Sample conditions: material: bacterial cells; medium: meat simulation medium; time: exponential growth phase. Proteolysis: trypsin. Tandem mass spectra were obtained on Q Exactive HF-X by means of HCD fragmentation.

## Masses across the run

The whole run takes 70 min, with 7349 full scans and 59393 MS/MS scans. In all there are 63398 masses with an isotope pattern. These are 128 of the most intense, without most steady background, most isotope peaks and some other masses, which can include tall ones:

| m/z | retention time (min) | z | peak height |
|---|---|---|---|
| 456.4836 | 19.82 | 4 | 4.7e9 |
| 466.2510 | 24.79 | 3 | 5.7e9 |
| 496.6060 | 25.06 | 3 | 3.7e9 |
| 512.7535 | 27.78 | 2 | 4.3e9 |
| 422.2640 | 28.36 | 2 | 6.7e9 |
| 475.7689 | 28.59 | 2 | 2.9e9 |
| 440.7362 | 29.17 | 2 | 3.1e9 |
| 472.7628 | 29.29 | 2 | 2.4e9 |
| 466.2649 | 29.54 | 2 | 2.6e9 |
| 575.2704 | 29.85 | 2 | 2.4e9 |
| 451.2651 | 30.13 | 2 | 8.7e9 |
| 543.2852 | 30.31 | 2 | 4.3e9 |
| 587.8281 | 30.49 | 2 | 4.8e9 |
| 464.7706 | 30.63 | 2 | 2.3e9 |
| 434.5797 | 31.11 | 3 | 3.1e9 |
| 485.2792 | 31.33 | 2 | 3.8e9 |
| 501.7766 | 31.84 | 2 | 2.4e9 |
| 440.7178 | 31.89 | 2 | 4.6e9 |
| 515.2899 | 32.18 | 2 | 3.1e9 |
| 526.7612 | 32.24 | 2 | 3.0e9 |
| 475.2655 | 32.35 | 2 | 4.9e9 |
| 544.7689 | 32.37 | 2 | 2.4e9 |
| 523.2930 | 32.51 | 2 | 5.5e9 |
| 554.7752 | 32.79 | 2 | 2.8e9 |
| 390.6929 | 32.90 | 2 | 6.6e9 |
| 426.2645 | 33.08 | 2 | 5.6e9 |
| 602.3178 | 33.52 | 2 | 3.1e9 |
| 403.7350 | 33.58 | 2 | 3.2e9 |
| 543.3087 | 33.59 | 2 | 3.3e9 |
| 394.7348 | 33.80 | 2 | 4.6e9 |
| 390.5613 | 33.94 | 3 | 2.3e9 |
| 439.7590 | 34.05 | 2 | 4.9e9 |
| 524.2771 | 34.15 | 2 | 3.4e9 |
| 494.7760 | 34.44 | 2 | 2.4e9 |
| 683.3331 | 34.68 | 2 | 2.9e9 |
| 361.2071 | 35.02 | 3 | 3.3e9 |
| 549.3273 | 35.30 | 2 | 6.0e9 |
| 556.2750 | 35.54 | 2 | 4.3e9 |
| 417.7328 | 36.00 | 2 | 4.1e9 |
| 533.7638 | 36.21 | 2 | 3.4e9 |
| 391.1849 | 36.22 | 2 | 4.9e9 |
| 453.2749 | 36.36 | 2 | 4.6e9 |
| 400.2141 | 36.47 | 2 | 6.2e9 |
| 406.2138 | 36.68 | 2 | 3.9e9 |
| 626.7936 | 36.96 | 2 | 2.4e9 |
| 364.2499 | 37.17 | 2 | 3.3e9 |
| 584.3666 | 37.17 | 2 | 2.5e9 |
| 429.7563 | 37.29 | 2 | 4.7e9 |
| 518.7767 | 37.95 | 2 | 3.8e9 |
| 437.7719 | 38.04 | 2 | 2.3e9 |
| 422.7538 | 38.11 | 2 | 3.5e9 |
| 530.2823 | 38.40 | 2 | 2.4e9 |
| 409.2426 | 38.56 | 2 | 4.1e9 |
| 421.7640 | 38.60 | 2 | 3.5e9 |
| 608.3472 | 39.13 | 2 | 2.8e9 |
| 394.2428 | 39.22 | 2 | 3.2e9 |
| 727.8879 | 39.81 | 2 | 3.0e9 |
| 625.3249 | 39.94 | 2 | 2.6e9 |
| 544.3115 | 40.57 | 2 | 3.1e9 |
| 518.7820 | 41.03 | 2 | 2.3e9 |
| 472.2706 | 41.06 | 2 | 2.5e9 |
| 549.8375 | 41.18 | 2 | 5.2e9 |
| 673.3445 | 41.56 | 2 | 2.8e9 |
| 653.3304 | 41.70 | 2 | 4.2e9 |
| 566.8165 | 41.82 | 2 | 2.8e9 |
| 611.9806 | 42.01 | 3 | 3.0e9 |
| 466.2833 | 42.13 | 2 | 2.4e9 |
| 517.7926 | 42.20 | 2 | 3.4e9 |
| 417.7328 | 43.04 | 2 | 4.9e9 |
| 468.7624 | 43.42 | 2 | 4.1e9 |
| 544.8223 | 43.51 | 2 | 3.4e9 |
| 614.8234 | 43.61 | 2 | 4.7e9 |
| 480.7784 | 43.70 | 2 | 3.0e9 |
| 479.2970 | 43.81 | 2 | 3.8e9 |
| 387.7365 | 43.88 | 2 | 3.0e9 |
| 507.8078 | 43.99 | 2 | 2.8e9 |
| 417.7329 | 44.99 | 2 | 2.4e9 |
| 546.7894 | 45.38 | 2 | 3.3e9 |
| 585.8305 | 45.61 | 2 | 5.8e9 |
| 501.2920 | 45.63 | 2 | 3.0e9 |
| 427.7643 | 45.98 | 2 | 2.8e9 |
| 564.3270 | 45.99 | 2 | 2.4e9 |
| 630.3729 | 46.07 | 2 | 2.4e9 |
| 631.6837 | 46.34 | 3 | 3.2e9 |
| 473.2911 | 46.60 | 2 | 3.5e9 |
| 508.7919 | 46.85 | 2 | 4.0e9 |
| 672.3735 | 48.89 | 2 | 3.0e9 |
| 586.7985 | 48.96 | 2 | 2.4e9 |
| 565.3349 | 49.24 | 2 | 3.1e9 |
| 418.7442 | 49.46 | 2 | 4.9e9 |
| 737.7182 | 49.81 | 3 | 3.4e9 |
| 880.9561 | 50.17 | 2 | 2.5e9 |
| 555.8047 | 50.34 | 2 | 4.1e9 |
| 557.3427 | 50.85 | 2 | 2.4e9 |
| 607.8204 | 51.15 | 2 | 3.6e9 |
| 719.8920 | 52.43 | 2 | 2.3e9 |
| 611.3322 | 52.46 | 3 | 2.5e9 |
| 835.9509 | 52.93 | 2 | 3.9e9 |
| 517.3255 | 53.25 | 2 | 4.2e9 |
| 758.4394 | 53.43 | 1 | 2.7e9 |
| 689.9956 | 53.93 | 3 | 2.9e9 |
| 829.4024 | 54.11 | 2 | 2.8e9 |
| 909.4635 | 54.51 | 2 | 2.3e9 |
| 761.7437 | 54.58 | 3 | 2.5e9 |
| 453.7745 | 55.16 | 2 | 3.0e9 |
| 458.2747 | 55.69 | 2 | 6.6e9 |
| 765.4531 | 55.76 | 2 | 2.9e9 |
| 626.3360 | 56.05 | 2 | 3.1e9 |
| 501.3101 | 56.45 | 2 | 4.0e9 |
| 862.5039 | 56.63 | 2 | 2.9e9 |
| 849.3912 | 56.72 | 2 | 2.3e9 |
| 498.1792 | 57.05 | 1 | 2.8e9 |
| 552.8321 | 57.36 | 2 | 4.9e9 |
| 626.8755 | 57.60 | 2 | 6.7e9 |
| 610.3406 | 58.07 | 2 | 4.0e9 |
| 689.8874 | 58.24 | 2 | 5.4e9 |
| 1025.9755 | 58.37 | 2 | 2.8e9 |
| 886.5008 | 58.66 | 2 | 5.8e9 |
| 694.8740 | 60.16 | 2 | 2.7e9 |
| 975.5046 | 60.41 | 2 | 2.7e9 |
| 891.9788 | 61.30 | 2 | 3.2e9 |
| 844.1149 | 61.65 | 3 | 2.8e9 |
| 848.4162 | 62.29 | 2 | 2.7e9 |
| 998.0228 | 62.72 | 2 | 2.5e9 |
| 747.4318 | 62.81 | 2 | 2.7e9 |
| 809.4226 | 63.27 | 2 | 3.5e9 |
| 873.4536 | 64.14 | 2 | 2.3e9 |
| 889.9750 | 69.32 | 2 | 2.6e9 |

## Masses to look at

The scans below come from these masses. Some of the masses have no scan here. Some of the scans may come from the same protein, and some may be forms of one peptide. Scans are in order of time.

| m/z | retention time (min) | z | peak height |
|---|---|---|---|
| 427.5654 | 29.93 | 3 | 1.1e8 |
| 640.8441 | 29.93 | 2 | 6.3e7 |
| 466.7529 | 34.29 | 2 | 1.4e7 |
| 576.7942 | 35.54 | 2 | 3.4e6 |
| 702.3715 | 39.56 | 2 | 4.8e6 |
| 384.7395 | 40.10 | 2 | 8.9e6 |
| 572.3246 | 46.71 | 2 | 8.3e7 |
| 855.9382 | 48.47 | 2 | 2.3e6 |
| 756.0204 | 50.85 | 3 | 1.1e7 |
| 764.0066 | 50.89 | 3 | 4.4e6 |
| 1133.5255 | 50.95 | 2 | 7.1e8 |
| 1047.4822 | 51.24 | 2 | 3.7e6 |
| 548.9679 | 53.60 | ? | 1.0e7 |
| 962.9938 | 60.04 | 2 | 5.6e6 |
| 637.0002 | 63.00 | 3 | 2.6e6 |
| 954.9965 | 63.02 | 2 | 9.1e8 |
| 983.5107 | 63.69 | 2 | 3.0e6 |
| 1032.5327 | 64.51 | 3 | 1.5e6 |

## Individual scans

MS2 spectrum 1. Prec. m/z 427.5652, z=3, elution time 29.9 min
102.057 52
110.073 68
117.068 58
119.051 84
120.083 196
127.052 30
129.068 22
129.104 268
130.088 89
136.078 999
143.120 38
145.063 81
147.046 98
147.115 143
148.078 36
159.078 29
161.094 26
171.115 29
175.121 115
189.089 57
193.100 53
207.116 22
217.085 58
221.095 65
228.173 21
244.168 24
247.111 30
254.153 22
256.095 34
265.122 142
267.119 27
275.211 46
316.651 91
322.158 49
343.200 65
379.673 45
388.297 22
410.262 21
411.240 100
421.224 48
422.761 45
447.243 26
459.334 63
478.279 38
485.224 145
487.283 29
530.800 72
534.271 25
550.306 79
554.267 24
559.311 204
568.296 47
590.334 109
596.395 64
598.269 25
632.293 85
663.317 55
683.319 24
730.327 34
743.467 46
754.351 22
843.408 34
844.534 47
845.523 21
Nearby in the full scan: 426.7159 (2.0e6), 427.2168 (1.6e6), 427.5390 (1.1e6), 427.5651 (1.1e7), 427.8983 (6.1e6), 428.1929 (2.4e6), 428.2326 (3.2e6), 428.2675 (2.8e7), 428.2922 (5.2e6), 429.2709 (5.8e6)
Best match: YGSETFHALKK
Estimated confidence: confident, 99%
Protein: Enolase (eno, A0AB35G0D6)
Matched peaks: 102.057: immonium E | 110.073: immonium H | 117.068: int(GS-CO) | 120.083: immonium F | 127.052: int(GS-H2O) | 129.104: y1-H2O | 130.088: y1-NH3 | 136.078: immonium Y | 145.063: int(GS) | 147.115: y1 | 189.089: int(SE-CO) | 193.100: a2 | 217.085: int(SE) | 221.095: b2 | 275.211: y2 | 388.297: y3 | 422.761: y7++ | 459.334: y4 | 478.279: y8-H2O++ | 487.283: y8++ | 530.800: y9++ | 550.306: y10-H2O++ | 559.311: y10++ | 596.395: y5 | 743.467: y6

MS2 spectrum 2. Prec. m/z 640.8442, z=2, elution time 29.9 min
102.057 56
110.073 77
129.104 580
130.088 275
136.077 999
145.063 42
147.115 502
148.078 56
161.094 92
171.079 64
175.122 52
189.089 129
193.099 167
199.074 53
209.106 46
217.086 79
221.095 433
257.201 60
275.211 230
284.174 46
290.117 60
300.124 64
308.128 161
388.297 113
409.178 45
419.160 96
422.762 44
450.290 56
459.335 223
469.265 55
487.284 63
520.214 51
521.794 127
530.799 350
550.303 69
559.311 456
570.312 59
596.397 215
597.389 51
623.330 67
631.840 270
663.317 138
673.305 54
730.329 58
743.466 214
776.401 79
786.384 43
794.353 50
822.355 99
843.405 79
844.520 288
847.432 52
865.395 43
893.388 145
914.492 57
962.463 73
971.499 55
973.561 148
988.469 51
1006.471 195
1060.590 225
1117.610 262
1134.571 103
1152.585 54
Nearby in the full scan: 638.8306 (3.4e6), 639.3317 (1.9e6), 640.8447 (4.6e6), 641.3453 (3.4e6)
Same neutral mass as scan 1, in a different charge state and at about the same time. Recurring here: scan 1's y3, y4, y5, y6, y7++, y8++, y9++ and y10++.
Best match: YGSETFHALKK
Estimated confidence: confident, 99%
Protein: Enolase (eno, A0AB35G0D6)
Matched peaks: 102.057: immonium E | 110.073: immonium H | 129.104: y1-H2O | 130.088: y1-NH3 | 136.077: immonium Y | 145.063: int(GS) | 147.115: y1 | 189.089: int(SE-CO) | 193.099: a2 | 199.074: int(SE-H2O) | 209.106: int(HA) | 217.086: int(SE) | 221.095: b2 | 257.201: y2-H2O | 275.211: y2 | 290.117: b3-H2O | 308.128: b3 | 388.297: y3 | 419.160: b4-H2O | 422.762: y7++ | 450.290: int(HALK) | 459.335: y4 | 469.265: int(FHAL) | 487.284: y8++ | 520.214: b5-H2O | 521.794: y9-H2O++ | 530.799: y9++ | 550.303: y10-H2O++ | 559.311: y10++ | 596.397: y5 | 631.840: p-H2O++ | 743.466: y6 | 794.353: a7 | 822.355: b7 | 844.520: y7 | 865.395: a8 | 893.388: b8 | 973.561: y8 | 988.469: b9-H2O | 1006.471: b9 | 1060.590: y9 | 1117.610: y10 | 1134.571: b10

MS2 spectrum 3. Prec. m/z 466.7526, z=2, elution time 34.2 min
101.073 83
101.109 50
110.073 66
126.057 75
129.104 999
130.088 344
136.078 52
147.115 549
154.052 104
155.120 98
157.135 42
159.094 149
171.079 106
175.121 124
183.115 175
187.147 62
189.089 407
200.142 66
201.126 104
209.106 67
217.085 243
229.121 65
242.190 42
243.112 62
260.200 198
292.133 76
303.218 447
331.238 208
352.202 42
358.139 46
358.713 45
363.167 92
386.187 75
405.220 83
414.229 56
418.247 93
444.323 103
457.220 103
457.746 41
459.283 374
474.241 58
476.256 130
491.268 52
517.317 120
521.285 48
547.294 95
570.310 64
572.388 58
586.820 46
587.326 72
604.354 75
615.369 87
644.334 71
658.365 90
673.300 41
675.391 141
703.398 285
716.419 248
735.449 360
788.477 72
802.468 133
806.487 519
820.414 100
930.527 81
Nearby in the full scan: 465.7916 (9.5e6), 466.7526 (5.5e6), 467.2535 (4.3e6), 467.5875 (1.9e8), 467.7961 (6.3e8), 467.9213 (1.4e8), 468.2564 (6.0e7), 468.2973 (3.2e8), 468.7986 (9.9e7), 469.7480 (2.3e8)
Best match: SETFHALK
Estimated confidence: confident, 98%
Protein: Enolase (eno, A0AB35G0D6)
Matched peaks: 101.109: immonium K | 110.073: immonium H | 129.104: y1-H2O | 130.088: y1-NH3 | 147.115: y1 | 189.089: a2 | 217.085: b2 | 242.190: y2-H2O | 260.200: y2 | 331.238: y3 | 358.713: y6++ | 386.187: int(TFH) | 414.229: y7-H2O++ | 457.746: p-H2O++ | 615.369: y5 | 673.300: b6 | 716.419: y6

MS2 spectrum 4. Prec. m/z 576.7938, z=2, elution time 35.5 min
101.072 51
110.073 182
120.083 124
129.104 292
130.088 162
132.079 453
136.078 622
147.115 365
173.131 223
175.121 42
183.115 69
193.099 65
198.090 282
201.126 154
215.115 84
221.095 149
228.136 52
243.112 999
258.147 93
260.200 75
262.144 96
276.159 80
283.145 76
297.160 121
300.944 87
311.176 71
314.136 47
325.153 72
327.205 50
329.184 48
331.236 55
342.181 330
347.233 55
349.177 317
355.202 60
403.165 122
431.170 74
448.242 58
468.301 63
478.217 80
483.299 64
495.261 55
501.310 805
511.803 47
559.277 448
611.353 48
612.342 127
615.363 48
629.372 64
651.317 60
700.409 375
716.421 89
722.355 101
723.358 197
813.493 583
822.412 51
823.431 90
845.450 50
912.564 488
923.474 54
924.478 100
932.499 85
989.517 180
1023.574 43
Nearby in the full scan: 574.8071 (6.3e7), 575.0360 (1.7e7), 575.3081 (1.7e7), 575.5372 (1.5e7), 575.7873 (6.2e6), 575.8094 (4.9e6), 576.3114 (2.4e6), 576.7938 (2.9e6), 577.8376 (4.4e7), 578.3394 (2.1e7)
Relative to scan 1, the neutral mass is about 128.10 Da lighter. Shared peaks include scan 1's b2 and y1. Moved by the same mass, divided by the ion's charge: scan 1's y3 to 260.200 (y2 here), y4 to 331.236 (y3 here), y5 to 468.301 (y4 here), y6 to 615.363 (y5 here), y10++ to 495.261 (y9++ here).
Best match: YGSETFHALK
Estimated confidence: confident, 99%
Protein: Enolase (eno, A0AB35G0D6)
Matched peaks: 110.073: immonium H | 120.083: immonium F | 129.104: y1-H2O | 130.088: y1-NH3 | 136.078: immonium Y | 147.115: y1 | 193.099: a2 | 221.095: b2 | 260.200: y2 | 331.236: y3 | 468.301: y4 | 495.261: y9++ | 615.363: y5 | 716.421: y6 | 845.450: y7 | 932.499: y8 | 989.517: y9

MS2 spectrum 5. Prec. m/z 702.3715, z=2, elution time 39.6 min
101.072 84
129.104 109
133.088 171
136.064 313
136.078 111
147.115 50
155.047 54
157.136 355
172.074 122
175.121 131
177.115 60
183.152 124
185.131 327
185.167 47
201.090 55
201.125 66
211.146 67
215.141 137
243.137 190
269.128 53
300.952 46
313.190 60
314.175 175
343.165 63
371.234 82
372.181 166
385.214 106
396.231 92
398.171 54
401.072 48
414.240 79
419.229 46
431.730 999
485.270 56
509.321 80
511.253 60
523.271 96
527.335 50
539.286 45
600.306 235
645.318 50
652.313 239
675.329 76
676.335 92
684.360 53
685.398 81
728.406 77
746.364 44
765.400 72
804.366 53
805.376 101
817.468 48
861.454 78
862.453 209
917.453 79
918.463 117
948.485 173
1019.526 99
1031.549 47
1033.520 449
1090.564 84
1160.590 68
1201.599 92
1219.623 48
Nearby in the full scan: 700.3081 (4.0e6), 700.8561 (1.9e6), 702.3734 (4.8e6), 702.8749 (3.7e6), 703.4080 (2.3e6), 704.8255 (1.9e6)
Best match: AIEAAGYKPGQDIA
Estimated confidence: confident, 99%
Protein: Enolase (eno, A0AB35G0D6)
Matched peaks: 101.072: immonium Q | 136.078: immonium Y | 157.136: a2 | 185.131: b2 | 314.175: b3 | 385.214: b4 | 398.171: int(PGQD) | 511.253: int(PGQDI) | 600.306: y6 | 676.335: b7 | 728.406: y7 | 948.485: y9 | 1019.526: y10 | 1090.564: y11 | 1201.599: b12

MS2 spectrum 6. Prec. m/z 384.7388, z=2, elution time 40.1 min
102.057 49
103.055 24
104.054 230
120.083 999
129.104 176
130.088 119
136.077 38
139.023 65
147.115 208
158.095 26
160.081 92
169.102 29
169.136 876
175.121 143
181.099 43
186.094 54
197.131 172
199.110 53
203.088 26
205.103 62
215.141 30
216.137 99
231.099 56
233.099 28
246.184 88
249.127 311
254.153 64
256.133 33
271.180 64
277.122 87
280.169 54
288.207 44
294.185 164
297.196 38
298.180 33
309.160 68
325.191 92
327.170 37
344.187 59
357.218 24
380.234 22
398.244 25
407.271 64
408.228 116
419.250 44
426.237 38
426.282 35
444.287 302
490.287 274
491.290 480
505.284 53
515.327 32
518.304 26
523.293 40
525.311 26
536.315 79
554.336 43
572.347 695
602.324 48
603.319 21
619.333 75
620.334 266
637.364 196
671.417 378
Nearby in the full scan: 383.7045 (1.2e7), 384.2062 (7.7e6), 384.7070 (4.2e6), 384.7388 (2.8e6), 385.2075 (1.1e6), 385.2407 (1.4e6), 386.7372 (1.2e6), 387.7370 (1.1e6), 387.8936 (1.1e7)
Best match: PVGAPTVK
Estimated confidence: confident, 99%
Protein: Enolase (eno, A0AB35G0D6)
Matched peaks: 129.104: y1-H2O | 130.088: y1-NH3 | 147.115: y1 | 169.136: a2 | 197.131: b2 | 246.184: y2 | 254.153: b3 | 280.169: int(PTV-H2O) | 297.196: a4 | 298.180: int(PTV) | 325.191: b4 | 327.170: int(GAPT) | 444.287: y4 | 505.284: b6-H2O | 515.327: y5 | 523.293: b6 | 554.336: y6-H2O | 572.347: y6 | 671.417: y7

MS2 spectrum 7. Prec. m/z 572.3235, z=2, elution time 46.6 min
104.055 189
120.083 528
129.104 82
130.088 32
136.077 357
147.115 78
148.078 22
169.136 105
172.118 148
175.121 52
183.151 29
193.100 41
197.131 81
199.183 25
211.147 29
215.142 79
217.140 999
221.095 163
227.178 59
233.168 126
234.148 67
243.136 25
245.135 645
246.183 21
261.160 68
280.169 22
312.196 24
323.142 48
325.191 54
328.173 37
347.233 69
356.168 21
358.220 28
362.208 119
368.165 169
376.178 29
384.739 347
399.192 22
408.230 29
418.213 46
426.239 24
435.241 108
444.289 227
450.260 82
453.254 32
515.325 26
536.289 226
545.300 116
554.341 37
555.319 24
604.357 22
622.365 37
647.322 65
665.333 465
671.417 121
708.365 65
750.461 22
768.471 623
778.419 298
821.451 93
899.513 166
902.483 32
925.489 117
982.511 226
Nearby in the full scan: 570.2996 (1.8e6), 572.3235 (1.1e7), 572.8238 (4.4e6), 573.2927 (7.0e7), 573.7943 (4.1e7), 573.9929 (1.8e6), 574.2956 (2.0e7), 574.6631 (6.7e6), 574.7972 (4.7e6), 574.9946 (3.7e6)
Against scan 6, this peptide measures about 375.17 Da heavier. Shared peaks include scan 6's y1, y2, y4, y5 and y7.
Best match: MIMPVGAPTVK
Estimated confidence: confident, 99%
Protein: Enolase (eno, A0AB35G0D6)
Matched peaks: 104.055: immonium M | 129.104: y1-H2O | 130.088: y1-NH3 | 147.115: y1 | 169.136: int(PV-CO) | 197.131: int(PV) | 217.140: a2 | 245.135: b2 | 246.183: y2 | 325.191: int(PVGA) | 328.173: int(MPV) | 347.233: y3 | 376.178: b3 | 384.739: y8++ | 444.289: y4 | 450.260: y9++ | 515.325: y5 | 554.341: y6-H2O | 555.319: y6-NH3 | 671.417: y7 | 750.461: y8-H2O | 768.471: y8 | 899.513: y9

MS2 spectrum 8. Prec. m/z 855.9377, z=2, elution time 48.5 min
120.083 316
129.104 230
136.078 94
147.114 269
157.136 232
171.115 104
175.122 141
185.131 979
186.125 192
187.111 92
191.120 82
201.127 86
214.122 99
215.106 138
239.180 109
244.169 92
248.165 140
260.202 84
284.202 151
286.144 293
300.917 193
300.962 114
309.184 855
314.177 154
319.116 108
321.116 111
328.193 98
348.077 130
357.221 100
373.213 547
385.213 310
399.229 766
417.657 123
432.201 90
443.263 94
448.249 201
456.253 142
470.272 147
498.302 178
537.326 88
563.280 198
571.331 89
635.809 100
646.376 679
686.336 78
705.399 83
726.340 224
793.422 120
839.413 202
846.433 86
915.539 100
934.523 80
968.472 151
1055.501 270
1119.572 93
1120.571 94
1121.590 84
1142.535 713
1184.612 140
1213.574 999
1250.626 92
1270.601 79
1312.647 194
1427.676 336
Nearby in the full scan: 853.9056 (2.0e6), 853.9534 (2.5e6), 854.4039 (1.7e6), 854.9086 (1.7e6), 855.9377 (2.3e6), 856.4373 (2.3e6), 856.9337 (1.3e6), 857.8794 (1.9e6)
Best match: IAVDVASSELYDAETK
Estimated confidence: confident, 99%
Protein: Enolase (eno, A0AB35G0D6)
Matched peaks: 129.104: y1-H2O | 136.078: immonium Y | 147.114: y1 | 157.136: a2 | 171.115: int(AV) | 185.131: b2 | 187.111: int(VD-CO) | 215.106: int(VD) | 248.165: y2 | 284.202: b3 | 286.144: int(AVD) | 314.177: int(VDV) | 385.213: int(AVDV) | 399.229: b4 | 448.249: y4 | 498.302: b5 | 563.280: y5 | 726.340: y6 | 968.472: y8 | 1055.501: y9 | 1142.535: y10 | 1213.574: y11 | 1312.647: y12 | 1427.676: y13

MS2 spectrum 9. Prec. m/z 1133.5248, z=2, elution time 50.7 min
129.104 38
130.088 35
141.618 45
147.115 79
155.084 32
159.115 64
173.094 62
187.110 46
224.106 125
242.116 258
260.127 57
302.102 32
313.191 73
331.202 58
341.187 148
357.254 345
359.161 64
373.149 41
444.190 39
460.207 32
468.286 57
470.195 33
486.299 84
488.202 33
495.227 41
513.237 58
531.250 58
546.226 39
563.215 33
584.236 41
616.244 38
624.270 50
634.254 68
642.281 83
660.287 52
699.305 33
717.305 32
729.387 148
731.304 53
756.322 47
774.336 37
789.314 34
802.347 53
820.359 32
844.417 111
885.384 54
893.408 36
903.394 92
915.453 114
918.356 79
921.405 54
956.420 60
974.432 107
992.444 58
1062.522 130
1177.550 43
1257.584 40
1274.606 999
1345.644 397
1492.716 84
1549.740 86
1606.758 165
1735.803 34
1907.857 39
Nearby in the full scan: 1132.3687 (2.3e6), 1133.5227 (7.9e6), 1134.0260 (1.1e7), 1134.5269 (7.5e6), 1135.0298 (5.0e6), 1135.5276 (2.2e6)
Best match: ATSVGDEGGFAPDFADNEEPLK
Estimated confidence: confident, 99%
Protein: Enolase (eno, A0AB35G0D6)
Matched peaks: 129.104: y1-H2O | 130.088: y1-NH3 | 147.115: y1 | 155.084: b2-H2O | 159.115: int(SV-CO) | 173.094: b2 | 187.110: int(SV) | 242.116: b3-H2O | 260.127: b3 | 302.102: int(GDE) | 341.187: b4-H2O | 357.254: y3 | 359.161: int(SVGD) | 468.286: y4-H2O | 470.195: int(NEEP) | 486.299: y4 | 513.237: b6-H2O | 531.250: b6 | 546.226: int(PDFAD) | 642.281: b7-H2O | 660.287: b7 | 699.305: b8-H2O | 729.387: y6 | 756.322: b9-H2O | 774.336: b9 | 844.417: y7 | 893.408: a10 | 903.394: b10-H2O | 915.453: y8 | 921.405: b10 | 974.432: b11-H2O | 992.444: b11 | 1062.522: y9 | 1177.550: y10 | 1257.584: y11-NH3 | 1274.606: y11 | 1345.644: y12 | 1492.716: y13 | 1549.740: y14 | 1606.758: y15 | 1735.803: y16 | 1907.857: y18

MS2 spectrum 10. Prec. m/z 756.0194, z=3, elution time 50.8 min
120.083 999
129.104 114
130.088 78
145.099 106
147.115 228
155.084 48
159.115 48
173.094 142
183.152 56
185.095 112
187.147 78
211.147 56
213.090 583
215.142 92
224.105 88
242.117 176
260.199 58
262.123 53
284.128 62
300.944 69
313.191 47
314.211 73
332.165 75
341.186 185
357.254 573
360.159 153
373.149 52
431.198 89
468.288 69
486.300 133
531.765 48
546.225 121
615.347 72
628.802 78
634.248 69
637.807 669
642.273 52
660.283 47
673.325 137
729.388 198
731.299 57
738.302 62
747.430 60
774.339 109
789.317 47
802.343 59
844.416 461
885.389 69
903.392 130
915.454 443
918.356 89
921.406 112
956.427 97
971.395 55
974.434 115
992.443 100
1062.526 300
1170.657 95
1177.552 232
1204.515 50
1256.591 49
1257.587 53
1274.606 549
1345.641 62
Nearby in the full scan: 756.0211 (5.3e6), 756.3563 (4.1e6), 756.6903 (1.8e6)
The same neutral mass as scan 9, at another charge and at about the same time. Recurring here: that scan's y4, y6, y7, y8, y9, y10, y11 and y12.
Best match: ATSVGDEGGFAPDFADNEEPLK
Estimated confidence: confident, 99%
Protein: Enolase (eno, A0AB35G0D6)
Matched peaks: 120.083: immonium F | 129.104: y1-H2O | 130.088: y1-NH3 | 145.099: a2 | 147.115: y1 | 155.084: b2-H2O | 173.094: b2 | 183.152: int(PL-CO) | 185.095: int(PD-CO) | 211.147: int(PL) | 213.090: int(PD) | 242.117: b3-H2O | 260.199: y2 | 262.123: int(GGF) | 284.128: int(APD) | 341.186: b4-H2O | 357.254: y3 | 360.159: int(PDF) | 431.198: int(FAPD) | 468.288: y4-H2O | 486.300: y4 | 531.765: y9++ | 546.225: int(PDFAD) | 615.347: y5 | 628.802: y11-H2O++ | 637.807: y11++ | 673.325: y12++ | 729.388: y6 | 774.339: b9 | 844.416: y7 | 903.392: b10-H2O | 915.454: y8 | 921.406: b10 | 974.434: b11-H2O | 992.443: b11 | 1062.526: y9 | 1177.552: y10 | 1256.591: y11-H2O | 1257.587: y11-NH3 | 1274.606: y11 | 1345.641: y12

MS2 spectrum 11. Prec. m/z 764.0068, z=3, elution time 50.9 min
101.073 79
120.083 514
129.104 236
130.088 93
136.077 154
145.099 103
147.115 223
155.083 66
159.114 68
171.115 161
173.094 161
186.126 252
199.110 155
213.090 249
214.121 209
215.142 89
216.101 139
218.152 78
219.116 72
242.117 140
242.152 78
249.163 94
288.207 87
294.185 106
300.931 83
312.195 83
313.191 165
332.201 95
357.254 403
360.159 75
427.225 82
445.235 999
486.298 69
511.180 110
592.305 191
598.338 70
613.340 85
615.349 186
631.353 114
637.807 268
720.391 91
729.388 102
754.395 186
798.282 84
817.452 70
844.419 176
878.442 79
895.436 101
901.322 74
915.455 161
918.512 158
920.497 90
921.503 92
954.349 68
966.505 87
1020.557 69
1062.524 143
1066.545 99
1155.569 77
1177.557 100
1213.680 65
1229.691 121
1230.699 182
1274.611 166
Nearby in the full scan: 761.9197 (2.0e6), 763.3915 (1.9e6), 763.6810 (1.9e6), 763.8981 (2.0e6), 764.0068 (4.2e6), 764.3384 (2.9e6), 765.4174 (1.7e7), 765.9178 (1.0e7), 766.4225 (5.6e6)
Against scan 10, the neutral mass is about 23.96 Da heavier. The peaks in common include that scan's y5, y6, y7, y8, y9, y10, y11 and y11++.
Best match: ATSVGDEGGFAPDFADNEEPLK, carrying an aluminium ion in place of three protons (+23.958 Da) at an undetermined site
Estimated confidence: fairly confident, 90%
Protein: Enolase (eno, A0AB35G0D6)
Matched peaks: 120.083: immonium F | 129.104: y1-H2O | 130.088: y1-NH3 | 145.099: a2 | 147.115: y1 | 155.083: b2-H2O | 173.094: b2 | 242.117: b3-H2O | 357.254: y3 | 360.159: int(PDF) | 486.298: y4 | 615.349: y5 | 637.807: y11++ | 729.388: y6 | 844.419: y7 | 915.455: y8 | 1062.524: y9 | 1177.557: y10 | 1274.611: y11

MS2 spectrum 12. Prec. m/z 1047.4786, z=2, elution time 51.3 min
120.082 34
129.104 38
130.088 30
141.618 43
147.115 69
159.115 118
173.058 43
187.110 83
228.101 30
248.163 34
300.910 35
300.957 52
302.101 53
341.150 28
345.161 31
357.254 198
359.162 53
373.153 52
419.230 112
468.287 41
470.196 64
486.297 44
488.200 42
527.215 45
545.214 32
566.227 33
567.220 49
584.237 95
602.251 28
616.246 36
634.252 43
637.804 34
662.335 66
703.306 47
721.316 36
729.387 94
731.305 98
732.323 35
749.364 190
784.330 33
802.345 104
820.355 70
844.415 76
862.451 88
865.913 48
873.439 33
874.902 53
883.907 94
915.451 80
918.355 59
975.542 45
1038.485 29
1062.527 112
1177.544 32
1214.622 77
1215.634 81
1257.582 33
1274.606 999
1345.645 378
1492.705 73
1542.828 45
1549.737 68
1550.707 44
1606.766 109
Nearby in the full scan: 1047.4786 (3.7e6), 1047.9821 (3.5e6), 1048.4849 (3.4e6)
Compared with scan 9, the neutral mass is about 172.09 Da lighter. Shared peaks include scan 9's y8, y9, y10, y11, y12, y13, y14 and y15. Moved by the same mass: scan 9's b6 to 359.162 (b4 here), b7 to 488.200 (b5 here), b9 to 602.251 (b7 here), b11 to 820.355 (b9 here).
Best match: SVGDEGGFAPDFADNEEPLK
Estimated confidence: confident, 99%
Protein: Enolase (eno, A0AB35G0D6)
Matched peaks: 120.082: immonium F | 129.104: y1-H2O | 130.088: y1-NH3 | 147.115: y1 | 159.115: a2 | 173.058: int(GD) | 187.110: b2 | 302.101: int(GDE) | 341.150: b4-H2O | 357.254: y3 | 359.162: b4 | 468.287: y4-H2O | 470.196: b5-H2O | 486.297: y4 | 488.200: b5 | 527.215: b6-H2O | 584.237: b7-H2O | 602.251: b7 | 637.804: y11++ | 729.387: y6 | 731.305: b8-H2O | 802.345: b9-H2O | 820.355: b9 | 844.415: y7 | 915.451: y8 | 1038.485: p-H2O++ | 1062.527: y9 | 1177.544: y10 | 1257.582: y11-NH3 | 1274.606: y11 | 1345.645: y12 | 1492.705: y13 | 1549.737: y14 | 1606.766: y15

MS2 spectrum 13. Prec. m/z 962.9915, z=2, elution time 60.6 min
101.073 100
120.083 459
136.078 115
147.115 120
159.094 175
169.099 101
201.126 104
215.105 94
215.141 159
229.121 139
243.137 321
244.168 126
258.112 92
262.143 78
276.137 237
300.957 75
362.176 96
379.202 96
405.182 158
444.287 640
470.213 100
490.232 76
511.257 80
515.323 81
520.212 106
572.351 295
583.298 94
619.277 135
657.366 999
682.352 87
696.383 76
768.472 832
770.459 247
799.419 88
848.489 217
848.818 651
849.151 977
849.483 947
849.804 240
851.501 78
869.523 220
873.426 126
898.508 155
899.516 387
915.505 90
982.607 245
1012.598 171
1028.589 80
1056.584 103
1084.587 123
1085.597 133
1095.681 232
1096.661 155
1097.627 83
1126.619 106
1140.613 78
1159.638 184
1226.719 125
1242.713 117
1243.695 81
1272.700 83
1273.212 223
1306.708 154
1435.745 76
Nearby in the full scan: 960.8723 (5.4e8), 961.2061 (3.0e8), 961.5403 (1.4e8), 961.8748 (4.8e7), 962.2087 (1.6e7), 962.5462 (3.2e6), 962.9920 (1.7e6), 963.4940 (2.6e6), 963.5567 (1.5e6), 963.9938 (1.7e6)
Compared with scan 7, this peptide measures about 781.34 Da heavier. The peaks in common include that scan's y1, y4, y5, y8 and y9.
Best match: VDFQEFM(ox)IMPVGAPTVK
Estimated confidence: fairly confident, 95%
Protein: Enolase (eno, A0AB35G0D6)
Matched peaks: 101.073: immonium Q | 120.083: immonium F | 147.115: y1 | 215.105: b2 | 362.176: b3 | 405.182: int(FQE) | 444.287: y4 | 490.232: b4 | 515.323: y5 | 520.212: int(DFQE) | 572.351: y6 | 619.277: b5 | 768.472: y8 | 899.516: y9 | 1012.598: y10 | 1159.638: y11 | 1242.713: y12-CH4SO | 1306.708: y12 | 1435.745: y13
Further peaks fit a co-eluting peptide: IEITNQMLIVIPQGLDK [z=2] - 243.137: b2 | 262.143: y2 | 657.366: y6 | 869.523: y8 | 982.607: y9 | 1056.584: b9

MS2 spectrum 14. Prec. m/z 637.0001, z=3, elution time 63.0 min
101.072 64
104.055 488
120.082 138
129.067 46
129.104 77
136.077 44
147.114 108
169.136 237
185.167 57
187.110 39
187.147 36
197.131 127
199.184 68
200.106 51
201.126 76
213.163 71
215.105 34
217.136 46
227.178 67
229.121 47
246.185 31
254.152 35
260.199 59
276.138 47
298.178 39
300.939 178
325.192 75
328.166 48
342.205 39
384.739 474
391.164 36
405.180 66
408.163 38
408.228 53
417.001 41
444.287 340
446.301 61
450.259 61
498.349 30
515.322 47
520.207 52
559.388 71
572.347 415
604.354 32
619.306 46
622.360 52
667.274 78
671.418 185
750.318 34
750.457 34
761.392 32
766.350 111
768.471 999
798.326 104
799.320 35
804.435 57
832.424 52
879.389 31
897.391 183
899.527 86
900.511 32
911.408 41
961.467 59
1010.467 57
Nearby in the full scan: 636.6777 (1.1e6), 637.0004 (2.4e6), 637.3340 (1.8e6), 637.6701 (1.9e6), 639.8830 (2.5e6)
Relative to scan 13, the neutral mass is about 15.99 Da lighter. Shared peaks include that scan's b2, y1, y4, y5, y6 and y8.
Best match: VDFQEFMIMPVGAPTVK
Estimated confidence: confident, 99%
Protein: Enolase (eno, A0AB35G0D6)
Matched peaks: 101.072: immonium Q | 104.055: immonium M | 120.082: immonium F | 129.067: int(GA) | 129.104: y1-H2O | 147.114: y1 | 169.136: int(PV-CO) | 187.110: a2 | 197.131: int(PV) | 201.126: int(TV) | 215.105: b2 | 246.185: y2 | 254.152: int(PVG) | 276.138: int(FQ) | 298.178: int(PTV) | 325.192: int(PVGA) | 384.739: y8++ | 391.164: int(DFQ) | 405.180: int(FQE) | 408.163: int(EFM) | 444.287: y4 | 450.259: y9++ | 515.322: y5 | 520.207: int(DFQE) | 572.347: y6 | 671.418: y7 | 750.457: y8-H2O | 766.350: b6 | 768.471: y8 | 879.389: b7-H2O | 897.391: b7

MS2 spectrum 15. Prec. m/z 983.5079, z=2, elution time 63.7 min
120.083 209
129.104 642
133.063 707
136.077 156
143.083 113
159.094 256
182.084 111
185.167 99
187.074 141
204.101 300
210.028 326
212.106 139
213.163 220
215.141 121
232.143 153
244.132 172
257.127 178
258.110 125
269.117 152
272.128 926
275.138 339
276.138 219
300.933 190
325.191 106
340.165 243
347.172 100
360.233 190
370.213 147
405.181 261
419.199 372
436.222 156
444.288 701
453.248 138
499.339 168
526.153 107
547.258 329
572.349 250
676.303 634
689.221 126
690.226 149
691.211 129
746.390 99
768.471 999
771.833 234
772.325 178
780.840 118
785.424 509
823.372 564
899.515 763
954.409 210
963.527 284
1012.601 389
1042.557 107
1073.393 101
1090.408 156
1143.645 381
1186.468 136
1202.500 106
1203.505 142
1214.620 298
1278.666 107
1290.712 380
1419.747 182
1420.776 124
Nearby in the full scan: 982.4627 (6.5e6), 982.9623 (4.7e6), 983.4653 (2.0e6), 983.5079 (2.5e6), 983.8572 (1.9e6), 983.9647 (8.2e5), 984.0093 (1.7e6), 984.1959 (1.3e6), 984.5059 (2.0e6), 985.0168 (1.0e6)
Relative to scan 14, this peptide measures about 57.02 Da heavier. Recurring here: scan 14's y4, y6 and y8. Moved by the same mass: scan 14's b2 to 272.128, b6 to 823.372, b7 to 954.409.
Best match: (cam)-VDFQEFMIMPVGAPTVK
Estimated confidence: leaning, 70%
Protein: Enolase (eno, A0AB35G0D6), if the peptide is right
Matched peaks: 120.083: immonium F | 129.104: a1 | 244.132: a2 | 258.110: int(QE) | 272.128: b2 | 276.138: int(FQ) | 325.191: int(PVGA) | 405.181: int(FQE) | 419.199: b3 | 444.288: y4 | 547.258: b4 | 572.349: y6 | 676.303: b5 | 768.471: y8 | 823.372: b6 | 899.515: y9 | 954.409: b7 | 1012.601: y10 | 1143.645: y11 | 1290.712: y12 | 1419.747: y13

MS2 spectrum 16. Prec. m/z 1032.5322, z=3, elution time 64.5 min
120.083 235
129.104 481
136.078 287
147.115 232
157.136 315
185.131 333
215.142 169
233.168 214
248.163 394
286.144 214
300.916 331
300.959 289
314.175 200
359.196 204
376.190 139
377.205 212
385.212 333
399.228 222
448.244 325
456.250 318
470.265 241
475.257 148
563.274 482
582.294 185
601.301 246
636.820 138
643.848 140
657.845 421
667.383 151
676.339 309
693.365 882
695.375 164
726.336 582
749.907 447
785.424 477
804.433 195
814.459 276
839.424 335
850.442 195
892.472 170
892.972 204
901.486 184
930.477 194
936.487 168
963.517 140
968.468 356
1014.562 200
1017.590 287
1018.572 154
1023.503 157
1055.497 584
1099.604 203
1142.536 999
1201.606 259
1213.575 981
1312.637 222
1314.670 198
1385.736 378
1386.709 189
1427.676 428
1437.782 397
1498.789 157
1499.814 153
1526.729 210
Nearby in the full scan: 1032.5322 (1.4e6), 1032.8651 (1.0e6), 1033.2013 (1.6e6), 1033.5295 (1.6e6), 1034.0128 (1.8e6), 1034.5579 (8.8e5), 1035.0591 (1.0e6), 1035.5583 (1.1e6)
Relative to scan 8, this peptide measures about 1384.71 Da heavier. Shared peaks include scan 8's y5, y6, y8, y9, y10, y11, y12 and y13.
Best match: AIEAAGYKPGQDIAIAVDVASSELYDAETK
Estimated confidence: confident, 99%
Protein: Enolase (eno, A0AB35G0D6)
Matched peaks: 129.104: y1-H2O | 136.078: immonium Y | 147.115: y1 | 157.136: a2 | 185.131: b2 | 248.163: y2 | 286.144: int(AVD) | 314.175: b3 | 359.196: y3-H2O | 377.205: y3 | 385.212: b4 | 399.228: int(IAVD) | 448.244: y4 | 456.250: b5 | 563.274: y5 | 582.294: int(PGQDIA) | 601.301: b12++ | 657.845: b13++ | 676.339: b7 | 693.365: b14++ | 726.336: y6 | 749.907: b15++ | 785.424: b16++ | 804.433: b8 | 839.424: y7 | 892.472: b18++ | 892.972: b18++ isotope | 901.486: b9 | 968.468: y8 | 1055.497: y9 | 1142.536: y10 | 1201.606: b12 | 1213.575: y11 | 1312.637: y12 | 1314.670: b13 | 1385.736: b14 | 1427.676: y13 | 1498.789: b15 | 1526.729: y14

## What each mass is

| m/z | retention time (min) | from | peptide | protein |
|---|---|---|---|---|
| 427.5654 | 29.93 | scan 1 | YGSETFHALKK | eno |
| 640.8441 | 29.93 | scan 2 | YGSETFHALKK | eno |
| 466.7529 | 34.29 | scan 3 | SETFHALK | eno |
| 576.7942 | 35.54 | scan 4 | YGSETFHALK | eno |
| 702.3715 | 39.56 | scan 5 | AIEAAGYKPGQDIA | eno |
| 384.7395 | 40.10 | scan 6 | PVGAPTVK | eno |
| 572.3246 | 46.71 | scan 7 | MIMPVGAPTVK | eno |
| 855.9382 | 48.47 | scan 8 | IAVDVASSELYDAETK | eno |
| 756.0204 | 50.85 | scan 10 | ATSVGDEGGFAPDFADNEEPLK | eno |
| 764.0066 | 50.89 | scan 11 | ATSVGDEGGFAPDFADNEEPLK with an aluminium ion in place of three protons (+23.958 Da); the site is not settled | eno |
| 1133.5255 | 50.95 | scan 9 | ATSVGDEGGFAPDFADNEEPLK | eno |
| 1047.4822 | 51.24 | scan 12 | SVGDEGGFAPDFADNEEPLK | eno |
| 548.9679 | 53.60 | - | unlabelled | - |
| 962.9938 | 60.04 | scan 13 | VDFQEFM(ox)IMPVGAPTVK | eno |
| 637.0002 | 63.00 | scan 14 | VDFQEFMIMPVGAPTVK | eno |
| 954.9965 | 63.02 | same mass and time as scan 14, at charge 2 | VDFQEFMIMPVGAPTVK | eno |
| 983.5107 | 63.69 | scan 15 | (cam)-VDFQEFMIMPVGAPTVK (uncertain) | eno, if the peptide is right |
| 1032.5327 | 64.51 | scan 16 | AIEAAGYKPGQDIAIAVDVASSELYDAETK | eno |

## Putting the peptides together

- Scans 1, 2, 3, 4, 5, 6, 7, 8, 9, 10, 11, 12, 13, 14 and 16: 11 peptides of Enolase (eno, A0AB35G0D6). These scans cover residues 161-177, 182-192, 200-221 and 226-255 of its 441 residues. Scan 15 may belong here too.